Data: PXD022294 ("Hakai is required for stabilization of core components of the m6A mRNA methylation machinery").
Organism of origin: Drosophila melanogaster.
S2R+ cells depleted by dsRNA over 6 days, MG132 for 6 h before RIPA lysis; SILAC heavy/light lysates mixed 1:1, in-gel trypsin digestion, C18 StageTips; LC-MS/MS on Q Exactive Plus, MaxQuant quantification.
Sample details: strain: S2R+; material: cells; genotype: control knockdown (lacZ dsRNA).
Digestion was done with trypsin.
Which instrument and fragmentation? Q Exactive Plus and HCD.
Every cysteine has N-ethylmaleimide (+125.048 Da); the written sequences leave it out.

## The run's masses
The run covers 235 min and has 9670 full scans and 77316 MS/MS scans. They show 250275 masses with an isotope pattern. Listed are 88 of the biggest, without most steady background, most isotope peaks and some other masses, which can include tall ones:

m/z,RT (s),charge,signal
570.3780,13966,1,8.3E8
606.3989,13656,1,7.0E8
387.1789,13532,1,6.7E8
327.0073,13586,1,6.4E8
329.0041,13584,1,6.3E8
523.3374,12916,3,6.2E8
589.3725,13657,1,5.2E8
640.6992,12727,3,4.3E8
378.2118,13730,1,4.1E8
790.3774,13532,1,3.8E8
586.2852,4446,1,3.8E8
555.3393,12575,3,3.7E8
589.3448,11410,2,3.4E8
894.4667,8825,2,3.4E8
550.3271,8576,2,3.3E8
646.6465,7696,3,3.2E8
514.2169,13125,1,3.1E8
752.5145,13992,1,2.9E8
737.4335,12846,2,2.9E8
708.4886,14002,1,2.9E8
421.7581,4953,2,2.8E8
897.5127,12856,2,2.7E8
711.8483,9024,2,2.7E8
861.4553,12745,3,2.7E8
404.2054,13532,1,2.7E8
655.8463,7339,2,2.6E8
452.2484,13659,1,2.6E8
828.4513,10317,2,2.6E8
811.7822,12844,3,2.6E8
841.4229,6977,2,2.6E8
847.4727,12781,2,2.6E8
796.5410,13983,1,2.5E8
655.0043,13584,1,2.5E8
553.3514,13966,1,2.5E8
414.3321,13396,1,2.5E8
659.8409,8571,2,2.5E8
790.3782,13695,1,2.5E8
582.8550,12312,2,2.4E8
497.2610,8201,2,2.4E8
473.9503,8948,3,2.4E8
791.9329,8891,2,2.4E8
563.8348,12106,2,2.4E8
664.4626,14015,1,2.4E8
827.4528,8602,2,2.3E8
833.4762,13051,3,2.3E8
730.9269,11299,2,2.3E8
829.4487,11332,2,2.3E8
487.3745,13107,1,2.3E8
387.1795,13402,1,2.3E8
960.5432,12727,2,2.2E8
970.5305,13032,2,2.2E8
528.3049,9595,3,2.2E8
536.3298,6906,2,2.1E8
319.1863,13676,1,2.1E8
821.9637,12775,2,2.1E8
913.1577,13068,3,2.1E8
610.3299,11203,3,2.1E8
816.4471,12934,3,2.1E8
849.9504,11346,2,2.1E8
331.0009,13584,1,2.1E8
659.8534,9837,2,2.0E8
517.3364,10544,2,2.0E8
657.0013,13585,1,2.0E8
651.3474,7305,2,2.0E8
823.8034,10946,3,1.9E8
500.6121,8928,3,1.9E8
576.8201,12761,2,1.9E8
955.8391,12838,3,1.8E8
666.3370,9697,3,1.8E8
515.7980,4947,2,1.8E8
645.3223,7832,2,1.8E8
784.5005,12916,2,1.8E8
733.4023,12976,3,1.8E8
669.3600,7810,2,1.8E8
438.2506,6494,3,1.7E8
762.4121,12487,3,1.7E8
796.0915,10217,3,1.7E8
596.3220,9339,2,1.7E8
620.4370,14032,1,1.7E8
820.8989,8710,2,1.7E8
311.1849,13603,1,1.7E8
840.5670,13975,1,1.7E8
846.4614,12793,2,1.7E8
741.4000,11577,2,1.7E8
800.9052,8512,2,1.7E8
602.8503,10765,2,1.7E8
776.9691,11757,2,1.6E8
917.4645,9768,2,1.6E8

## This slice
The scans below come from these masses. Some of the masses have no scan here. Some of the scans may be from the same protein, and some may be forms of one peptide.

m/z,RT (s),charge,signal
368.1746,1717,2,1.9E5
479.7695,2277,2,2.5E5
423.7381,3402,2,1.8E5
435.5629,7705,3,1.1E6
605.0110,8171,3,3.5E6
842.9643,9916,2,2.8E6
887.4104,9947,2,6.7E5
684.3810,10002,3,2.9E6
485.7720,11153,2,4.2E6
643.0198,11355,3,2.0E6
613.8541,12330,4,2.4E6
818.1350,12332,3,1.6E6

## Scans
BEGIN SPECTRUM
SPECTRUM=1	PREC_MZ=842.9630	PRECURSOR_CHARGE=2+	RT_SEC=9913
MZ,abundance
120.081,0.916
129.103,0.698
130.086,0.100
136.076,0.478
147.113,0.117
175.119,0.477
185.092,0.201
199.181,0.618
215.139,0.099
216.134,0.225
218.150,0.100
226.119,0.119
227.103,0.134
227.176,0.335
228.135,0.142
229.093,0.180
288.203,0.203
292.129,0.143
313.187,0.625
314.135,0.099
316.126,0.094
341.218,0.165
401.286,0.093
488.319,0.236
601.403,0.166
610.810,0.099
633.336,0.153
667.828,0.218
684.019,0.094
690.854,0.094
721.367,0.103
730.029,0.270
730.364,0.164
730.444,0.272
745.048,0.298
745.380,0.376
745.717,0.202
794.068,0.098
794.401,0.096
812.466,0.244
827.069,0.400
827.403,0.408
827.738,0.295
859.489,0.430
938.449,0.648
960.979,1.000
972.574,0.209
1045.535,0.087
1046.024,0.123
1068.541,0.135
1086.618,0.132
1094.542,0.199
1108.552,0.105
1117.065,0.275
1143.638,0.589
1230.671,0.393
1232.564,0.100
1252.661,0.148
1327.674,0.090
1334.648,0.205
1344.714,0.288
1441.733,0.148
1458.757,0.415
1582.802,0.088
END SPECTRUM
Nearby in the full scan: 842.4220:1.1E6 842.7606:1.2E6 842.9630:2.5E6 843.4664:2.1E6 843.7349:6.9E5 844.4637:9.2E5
Proposed peptide: IINNSGNLEELSLIR
Chance of being right: 0.99
From: AT01932p (snz, Q8T4E8)
Ion assignments: y1 at 175.119 | a2 at 199.181 | b2 at 227.176 | y2 at 288.203 | int(NNS) at 316.126 | b3 at 341.218 | y3 at 401.286 | y4 at 488.319 | y5 at 601.403 | y13-NH3++ at 721.367 | y6 at 730.444 | y7 at 859.489 | y8 at 972.574 | y9 at 1086.618 | y10 at 1143.638 | y11 at 1230.671 | y12 at 1344.714 | y13-NH3 at 1441.733 | y13 at 1458.757

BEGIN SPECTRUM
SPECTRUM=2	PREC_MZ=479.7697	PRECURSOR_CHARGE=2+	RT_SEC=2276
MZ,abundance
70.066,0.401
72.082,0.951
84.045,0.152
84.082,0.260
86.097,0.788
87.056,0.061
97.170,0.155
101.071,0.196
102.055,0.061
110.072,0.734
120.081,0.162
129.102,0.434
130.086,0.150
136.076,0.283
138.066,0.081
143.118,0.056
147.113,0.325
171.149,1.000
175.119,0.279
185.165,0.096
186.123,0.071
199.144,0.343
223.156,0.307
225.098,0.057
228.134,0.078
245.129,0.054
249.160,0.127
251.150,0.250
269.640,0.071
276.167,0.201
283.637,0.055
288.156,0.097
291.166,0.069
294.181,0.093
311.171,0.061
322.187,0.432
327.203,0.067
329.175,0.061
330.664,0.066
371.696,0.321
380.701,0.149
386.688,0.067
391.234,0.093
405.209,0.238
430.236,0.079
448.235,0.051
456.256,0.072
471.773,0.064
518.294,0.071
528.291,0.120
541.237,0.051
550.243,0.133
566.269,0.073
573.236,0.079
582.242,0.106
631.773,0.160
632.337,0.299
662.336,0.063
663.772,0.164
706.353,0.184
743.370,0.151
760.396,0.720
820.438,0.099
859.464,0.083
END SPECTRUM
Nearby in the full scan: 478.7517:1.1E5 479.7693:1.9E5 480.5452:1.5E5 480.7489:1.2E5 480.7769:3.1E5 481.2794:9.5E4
Proposed peptide: VVQNIETR
Chance of being right: 0.99
From: AT01932p (snz, Q8T4E8)
Ion assignments: immonium V at 72.082 | immonium E-H2O at 84.045 | immonium L/I at 86.097 | immonium N at 87.056 | immonium Q at 101.071 | immonium E at 102.055 | a2 at 171.149 | y1 at 175.119 | b2 at 199.144 | int(VQ) at 228.134 | y2 at 276.167 | b3 at 327.203 | y6-H2O++ at 371.696 | y6++ at 380.701 | y3 at 405.209 | y7++ at 430.236 | y4 at 518.294 | y5 at 632.337 | y6-NH3 at 743.370 | y6 at 760.396 | y7 at 859.464

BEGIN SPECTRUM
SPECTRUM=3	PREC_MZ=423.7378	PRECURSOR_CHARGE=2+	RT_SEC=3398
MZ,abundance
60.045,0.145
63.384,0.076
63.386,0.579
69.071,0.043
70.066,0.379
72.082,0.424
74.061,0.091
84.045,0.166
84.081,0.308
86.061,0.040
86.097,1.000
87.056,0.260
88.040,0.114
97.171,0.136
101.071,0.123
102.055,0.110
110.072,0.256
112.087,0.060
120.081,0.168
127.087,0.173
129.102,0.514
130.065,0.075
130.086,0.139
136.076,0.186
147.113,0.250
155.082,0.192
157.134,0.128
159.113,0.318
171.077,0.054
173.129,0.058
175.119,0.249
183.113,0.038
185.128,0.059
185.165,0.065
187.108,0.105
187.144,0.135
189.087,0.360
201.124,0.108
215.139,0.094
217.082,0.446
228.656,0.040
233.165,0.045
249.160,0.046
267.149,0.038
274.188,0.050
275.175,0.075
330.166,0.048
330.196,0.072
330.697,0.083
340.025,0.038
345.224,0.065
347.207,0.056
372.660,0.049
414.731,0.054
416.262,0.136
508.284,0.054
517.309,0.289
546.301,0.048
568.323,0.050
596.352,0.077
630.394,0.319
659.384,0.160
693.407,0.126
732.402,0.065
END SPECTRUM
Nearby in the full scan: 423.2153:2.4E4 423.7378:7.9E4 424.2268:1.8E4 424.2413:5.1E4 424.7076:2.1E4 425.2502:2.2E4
Proposed peptide: SELTAAVR
Chance of being right: 0.99
From: AT01932p (snz, Q8T4E8)
Ion assignments: a1 at 60.045 | immonium V at 72.082 | immonium T at 74.061 | immonium E-H2O at 84.045 | immonium L/I at 86.097 | immonium E at 102.055 | immonium R-NH3 at 112.087 | y1 at 175.119 | a2 at 189.087 | b2 at 217.082 | y2 at 274.188 | b3 at 330.166 | y3 at 345.224 | precursor-H2O++ at 414.731 | y4 at 416.262 | y5 at 517.309 | y6 at 630.394

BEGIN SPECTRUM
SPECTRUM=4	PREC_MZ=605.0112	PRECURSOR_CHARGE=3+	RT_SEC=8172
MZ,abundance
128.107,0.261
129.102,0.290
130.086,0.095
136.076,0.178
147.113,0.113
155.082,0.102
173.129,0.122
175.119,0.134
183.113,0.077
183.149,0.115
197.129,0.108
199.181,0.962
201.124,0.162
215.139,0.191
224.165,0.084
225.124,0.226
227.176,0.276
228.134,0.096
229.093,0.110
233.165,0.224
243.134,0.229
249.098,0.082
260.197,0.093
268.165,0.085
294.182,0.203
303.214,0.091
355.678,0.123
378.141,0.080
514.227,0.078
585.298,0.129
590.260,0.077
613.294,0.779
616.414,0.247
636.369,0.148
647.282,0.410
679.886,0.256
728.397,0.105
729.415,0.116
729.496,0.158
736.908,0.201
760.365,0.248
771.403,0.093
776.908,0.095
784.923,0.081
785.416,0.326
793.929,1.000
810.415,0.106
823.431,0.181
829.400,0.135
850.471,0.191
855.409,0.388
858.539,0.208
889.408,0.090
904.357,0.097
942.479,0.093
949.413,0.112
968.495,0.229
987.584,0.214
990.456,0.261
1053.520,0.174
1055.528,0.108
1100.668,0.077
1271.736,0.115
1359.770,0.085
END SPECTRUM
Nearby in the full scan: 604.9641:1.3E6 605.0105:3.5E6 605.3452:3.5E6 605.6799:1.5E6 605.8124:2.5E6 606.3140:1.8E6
Relative to scan 1, the neutral mass is about 128.10 Da heavier. Recurring here: scan 1's b2. Moved by the same mass: scan 1's y1 to 303.214 (y2 here), y4 to 616.414 (y5 here), y5 to 729.496 (y6 here), y6 to 858.539 (y7 here), y7 to 987.584 (y8 here).
Proposed peptide: IINNSGNLEELSLIRK
Chance of being right: 0.99
From: AT01932p (snz, Q8T4E8)
Ion assignments: y1-H2O at 129.102 | y1-NH3 at 130.086 | y1 at 147.113 | a2 at 199.181 | b2 at 227.176 | y2 at 303.214 | y5 at 616.414 | y11++ at 636.369 | y12++ at 679.886 | y13-NH3++ at 728.397 | y6 at 729.496 | y13++ at 736.908 | y14-H2O++ at 784.923 | y14-NH3++ at 785.416 | y14++ at 793.929 | y15++ at 850.471 | y7 at 858.539 | y8 at 987.584 | y9 at 1100.668 | y11 at 1271.736

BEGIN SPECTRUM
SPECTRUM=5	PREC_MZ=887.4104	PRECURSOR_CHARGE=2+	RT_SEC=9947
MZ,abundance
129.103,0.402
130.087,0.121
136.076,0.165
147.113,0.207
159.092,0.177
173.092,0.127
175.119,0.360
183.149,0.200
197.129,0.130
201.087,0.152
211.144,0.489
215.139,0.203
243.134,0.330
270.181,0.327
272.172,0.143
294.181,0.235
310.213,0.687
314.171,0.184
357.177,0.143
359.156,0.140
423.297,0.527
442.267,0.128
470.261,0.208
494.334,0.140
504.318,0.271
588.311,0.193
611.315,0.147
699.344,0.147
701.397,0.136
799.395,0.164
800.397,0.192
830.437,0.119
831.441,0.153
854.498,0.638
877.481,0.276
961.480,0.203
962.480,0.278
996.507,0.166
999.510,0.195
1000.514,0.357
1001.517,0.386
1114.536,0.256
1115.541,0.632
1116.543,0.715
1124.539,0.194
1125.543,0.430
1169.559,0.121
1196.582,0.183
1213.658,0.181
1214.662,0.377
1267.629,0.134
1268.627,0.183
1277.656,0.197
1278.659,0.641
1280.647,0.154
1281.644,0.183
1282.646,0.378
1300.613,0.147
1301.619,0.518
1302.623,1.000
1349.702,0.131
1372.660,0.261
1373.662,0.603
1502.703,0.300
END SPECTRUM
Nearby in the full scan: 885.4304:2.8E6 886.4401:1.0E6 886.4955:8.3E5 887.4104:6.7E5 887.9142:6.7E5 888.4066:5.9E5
Proposed peptide: not identified

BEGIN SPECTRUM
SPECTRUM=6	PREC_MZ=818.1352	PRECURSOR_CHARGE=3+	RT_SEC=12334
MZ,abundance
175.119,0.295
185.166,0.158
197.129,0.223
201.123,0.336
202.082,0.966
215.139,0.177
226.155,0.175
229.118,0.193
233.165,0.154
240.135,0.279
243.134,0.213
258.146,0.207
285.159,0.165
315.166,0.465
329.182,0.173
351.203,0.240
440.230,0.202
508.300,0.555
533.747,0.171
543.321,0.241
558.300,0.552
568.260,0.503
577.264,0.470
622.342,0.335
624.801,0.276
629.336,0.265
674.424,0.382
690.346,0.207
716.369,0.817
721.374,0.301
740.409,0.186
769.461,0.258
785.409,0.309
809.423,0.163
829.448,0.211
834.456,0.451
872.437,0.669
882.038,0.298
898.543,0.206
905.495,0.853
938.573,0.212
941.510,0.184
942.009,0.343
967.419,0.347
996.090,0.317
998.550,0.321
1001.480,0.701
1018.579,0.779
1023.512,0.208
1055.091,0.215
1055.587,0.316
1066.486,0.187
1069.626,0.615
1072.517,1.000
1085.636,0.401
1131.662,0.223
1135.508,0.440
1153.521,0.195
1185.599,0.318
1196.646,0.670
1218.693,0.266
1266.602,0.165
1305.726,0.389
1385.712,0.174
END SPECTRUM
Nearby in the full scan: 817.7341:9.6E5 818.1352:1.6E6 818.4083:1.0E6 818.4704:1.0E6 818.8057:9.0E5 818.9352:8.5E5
Proposed peptide: SNIFDLPKPIKNPSNLPLIFGK
Chance of being right: 0.90
From: AT01932p (snz, Q8T4E8)
Ion assignments: b2 at 202.082 | b3 at 315.166 | y3 at 351.203 | y10++ at 543.321 | b5 at 577.264 | y6 at 674.424 | b6 at 690.346 | y14++ at 769.461 | y16++ at 882.038 | y17++ at 938.573 | y18++ at 996.090 | y19++ at 1069.626 | y10 at 1085.636
Probably co-isolated: GSLASSLLALDLTASSK (2+), giving b3 at 258.146 | b4 at 329.182 | y7 at 721.374 | y8 at 834.456 | y9 at 905.495 | y10 at 1018.579 | y11 at 1131.662 | y12 at 1218.693 | y13 at 1305.726

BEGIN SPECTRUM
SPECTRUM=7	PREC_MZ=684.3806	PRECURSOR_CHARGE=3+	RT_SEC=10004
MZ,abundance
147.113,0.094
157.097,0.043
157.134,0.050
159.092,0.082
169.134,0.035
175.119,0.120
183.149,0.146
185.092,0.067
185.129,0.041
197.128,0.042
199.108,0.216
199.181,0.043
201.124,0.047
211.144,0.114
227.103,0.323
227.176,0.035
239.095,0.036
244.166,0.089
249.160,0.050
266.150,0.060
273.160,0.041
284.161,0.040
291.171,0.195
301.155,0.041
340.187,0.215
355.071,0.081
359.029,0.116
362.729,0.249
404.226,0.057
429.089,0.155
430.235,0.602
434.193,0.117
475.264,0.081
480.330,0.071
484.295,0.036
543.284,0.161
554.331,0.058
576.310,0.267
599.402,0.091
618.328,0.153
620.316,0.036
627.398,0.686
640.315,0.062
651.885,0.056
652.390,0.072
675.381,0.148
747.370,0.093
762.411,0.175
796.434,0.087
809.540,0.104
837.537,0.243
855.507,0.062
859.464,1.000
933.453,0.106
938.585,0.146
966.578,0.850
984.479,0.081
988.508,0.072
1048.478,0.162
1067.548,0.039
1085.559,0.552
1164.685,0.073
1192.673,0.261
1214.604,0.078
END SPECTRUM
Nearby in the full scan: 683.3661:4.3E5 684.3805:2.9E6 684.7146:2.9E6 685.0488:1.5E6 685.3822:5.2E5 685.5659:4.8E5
Proposed peptide: RLPLFPIEPEPSVTATQR
Chance of being right: 0.99
From: AT01932p (snz, Q8T4E8)
Ion assignments: int(PS-CO) at 157.097 | y1 at 175.119 | int(LP-CO) at 183.149 | int(PS) at 185.092 | int(EP-CO) at 199.108 | int(VT) at 201.124 | int(LP) at 211.144 | int(EP) at 227.103 | int(PSV-H2O) at 266.150 | int(PSV) at 284.161 | int(PIE) at 340.187 | b6++ at 362.729 | y3 at 404.226 | y8++ at 430.235 | y4 at 475.264 | b4 at 480.330 | y10++ at 543.284 | y5 at 576.310 | a5 at 599.402 | b5 at 627.398 | y6 at 675.381 | y7 at 762.411 | a7 at 809.540 | b7 at 837.537 | y8 at 859.464 | a8 at 938.585 | b8 at 966.578 | y9 at 988.508 | y10-H2O at 1067.548 | y10 at 1085.559 | a10 at 1164.685 | b10 at 1192.673 | y11 at 1214.604

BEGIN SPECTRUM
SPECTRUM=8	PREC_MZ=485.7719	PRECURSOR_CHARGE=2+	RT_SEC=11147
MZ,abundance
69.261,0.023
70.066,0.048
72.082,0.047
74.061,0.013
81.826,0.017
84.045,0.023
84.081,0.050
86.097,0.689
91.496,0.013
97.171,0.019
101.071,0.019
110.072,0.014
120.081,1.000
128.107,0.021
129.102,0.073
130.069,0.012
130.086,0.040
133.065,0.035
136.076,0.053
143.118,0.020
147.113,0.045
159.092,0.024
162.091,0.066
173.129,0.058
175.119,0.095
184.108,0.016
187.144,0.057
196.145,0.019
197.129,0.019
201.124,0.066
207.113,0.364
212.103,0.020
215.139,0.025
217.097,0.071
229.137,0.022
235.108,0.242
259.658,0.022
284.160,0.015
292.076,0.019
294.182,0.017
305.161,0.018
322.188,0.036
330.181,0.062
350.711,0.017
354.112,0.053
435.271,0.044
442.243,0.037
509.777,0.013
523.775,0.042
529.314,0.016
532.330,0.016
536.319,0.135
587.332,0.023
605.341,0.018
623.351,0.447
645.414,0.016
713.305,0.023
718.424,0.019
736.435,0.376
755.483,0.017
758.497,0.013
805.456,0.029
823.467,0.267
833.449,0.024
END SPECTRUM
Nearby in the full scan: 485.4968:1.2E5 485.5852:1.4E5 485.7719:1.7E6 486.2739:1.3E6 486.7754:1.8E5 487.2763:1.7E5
Proposed peptide: FSLSTLFR
Chance of being right: 0.99
From: AT01932p (snz, Q8T4E8)
Ion assignments: immonium T at 74.061 | immonium L/I at 86.097 | immonium F at 120.081 | int(SL-CO) at 173.129 | y1 at 175.119 | int(TL-CO) at 187.144 | int(TL-H2O) at 197.129 | int(SL) at 201.124 | a2 at 207.113 | int(TL) at 215.139 | b2-H2O at 217.097 | b2 at 235.108 | y4-H2O++ at 259.658 | y2-NH3 at 305.161 | y2 at 322.188 | b3-H2O at 330.181 | y3 at 435.271 | y4 at 536.319 | y5-H2O at 605.341 | y5 at 623.351 | y6-H2O at 718.424 | y6 at 736.435 | y7-H2O at 805.456 | y7 at 823.467

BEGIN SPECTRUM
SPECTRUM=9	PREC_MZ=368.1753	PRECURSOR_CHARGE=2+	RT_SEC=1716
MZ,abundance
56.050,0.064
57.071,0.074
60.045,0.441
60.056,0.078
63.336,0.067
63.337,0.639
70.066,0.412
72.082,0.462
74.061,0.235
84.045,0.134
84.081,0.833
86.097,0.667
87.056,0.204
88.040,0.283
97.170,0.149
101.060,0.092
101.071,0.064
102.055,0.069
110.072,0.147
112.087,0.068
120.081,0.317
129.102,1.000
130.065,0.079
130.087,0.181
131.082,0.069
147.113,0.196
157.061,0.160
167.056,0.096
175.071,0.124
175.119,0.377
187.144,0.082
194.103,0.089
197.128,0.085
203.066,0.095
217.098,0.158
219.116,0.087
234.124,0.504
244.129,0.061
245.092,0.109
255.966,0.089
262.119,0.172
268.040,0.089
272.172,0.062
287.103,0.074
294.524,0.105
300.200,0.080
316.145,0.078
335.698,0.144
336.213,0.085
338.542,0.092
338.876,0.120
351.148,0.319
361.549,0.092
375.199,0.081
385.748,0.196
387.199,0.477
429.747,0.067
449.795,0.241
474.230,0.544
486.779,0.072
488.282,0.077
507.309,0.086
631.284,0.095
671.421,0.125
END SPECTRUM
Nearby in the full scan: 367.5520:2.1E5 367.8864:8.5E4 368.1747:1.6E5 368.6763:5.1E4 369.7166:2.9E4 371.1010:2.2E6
Proposed peptide: no reliable match

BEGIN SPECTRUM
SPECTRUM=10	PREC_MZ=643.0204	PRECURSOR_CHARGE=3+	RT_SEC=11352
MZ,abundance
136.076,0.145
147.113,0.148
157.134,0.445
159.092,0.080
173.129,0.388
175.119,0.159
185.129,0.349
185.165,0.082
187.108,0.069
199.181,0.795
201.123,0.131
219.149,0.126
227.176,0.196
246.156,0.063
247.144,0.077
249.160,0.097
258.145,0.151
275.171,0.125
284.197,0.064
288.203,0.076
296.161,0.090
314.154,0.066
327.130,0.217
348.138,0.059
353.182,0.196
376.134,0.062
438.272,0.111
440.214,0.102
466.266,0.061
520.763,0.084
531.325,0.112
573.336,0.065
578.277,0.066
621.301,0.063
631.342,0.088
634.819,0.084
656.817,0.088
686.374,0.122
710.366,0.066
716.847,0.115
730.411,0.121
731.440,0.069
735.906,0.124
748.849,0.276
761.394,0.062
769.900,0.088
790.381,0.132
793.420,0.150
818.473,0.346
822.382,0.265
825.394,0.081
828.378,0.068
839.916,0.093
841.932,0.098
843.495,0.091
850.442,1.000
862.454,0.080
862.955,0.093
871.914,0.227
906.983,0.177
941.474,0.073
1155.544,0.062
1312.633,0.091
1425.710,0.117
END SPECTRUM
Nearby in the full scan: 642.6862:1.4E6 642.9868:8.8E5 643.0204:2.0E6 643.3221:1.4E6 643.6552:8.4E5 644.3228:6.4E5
Proposed peptide: LINDVVREDLWNAIQK picked at isotope +1
Chance of being right: 0.99
From: AT01932p (snz, Q8T4E8)
Ion assignments: y1 at 147.113 | immonium W at 159.092 | a2 at 199.181 | b2 at 227.176 | y2-NH3 at 258.145 | y2 at 275.171 | y5 at 573.336 | y11++ at 686.374 | y12++ at 735.906 | b13-NH3++ at 761.394 | b13++ at 769.900 | y13++ at 793.420 | y14-NH3++ at 841.932 | y14++ at 850.442 | y15++ at 906.983

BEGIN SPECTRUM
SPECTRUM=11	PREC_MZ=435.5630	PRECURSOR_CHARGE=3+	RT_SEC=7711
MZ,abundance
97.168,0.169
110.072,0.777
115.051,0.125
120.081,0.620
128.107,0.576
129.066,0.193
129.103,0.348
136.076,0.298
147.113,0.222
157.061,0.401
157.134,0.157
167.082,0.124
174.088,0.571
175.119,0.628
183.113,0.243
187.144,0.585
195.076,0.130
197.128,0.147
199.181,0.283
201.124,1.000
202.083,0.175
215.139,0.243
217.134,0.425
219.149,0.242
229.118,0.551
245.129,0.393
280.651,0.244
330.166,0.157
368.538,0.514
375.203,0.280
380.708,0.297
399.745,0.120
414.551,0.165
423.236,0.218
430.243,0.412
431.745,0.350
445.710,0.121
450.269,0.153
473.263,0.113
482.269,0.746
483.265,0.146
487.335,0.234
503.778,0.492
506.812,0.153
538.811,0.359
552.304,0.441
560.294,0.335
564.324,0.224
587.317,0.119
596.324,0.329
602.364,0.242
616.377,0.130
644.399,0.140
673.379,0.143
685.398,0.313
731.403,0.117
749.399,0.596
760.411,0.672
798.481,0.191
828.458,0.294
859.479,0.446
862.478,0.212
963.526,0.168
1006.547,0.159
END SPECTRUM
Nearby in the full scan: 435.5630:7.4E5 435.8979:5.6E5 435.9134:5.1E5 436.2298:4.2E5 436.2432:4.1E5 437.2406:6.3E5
Proposed peptide: NSPFVSLHFTR
Chance of being right: 0.99
From: Transcription initiation factor TFIID subunit 5 (Taf5, P49846)
Ion assignments: immonium H at 110.072 | immonium F at 120.081 | a2 at 174.088 | y1 at 175.119 | b2 at 202.083 | y4++ at 280.651 | y9+++ at 368.538 | y6++ at 380.708 | y3 at 423.236 | y7++ at 430.243 | y8++ at 503.778 | y9++ at 552.304 | y4 at 560.294 | y5 at 673.379 | y6 at 760.411 | y7 at 859.479 | y8 at 1006.547

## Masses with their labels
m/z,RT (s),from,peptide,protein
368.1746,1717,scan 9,no label,-
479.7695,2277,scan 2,VVQNIETR,snz
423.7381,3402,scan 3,SELTAAVR,snz
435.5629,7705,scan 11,NSPFVSLHFTR,Taf5
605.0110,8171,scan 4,IINNSGNLEELSLIRK,snz
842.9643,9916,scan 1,IINNSGNLEELSLIR,snz
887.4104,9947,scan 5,no label,-
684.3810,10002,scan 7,RLPLFPIEPEPSVTATQR,snz
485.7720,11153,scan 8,FSLSTLFR,snz
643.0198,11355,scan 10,LINDVVREDLWNAIQK picked at isotope +1,snz
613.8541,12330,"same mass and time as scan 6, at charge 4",SNIFDLPKPIKNPSNLPLIFGK,snz
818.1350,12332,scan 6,SNIFDLPKPIKNPSNLPLIFGK,snz

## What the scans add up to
- Scans 1, 2, 3, 4, 6, 7, 8 and 10: 8 peptides of AT01932p (snz, Q8T4E8). These scans cover residues 15-32, 119-140, 171-186, 298-305, 328-343, 376-383 and 804-811 of its 1117 residues.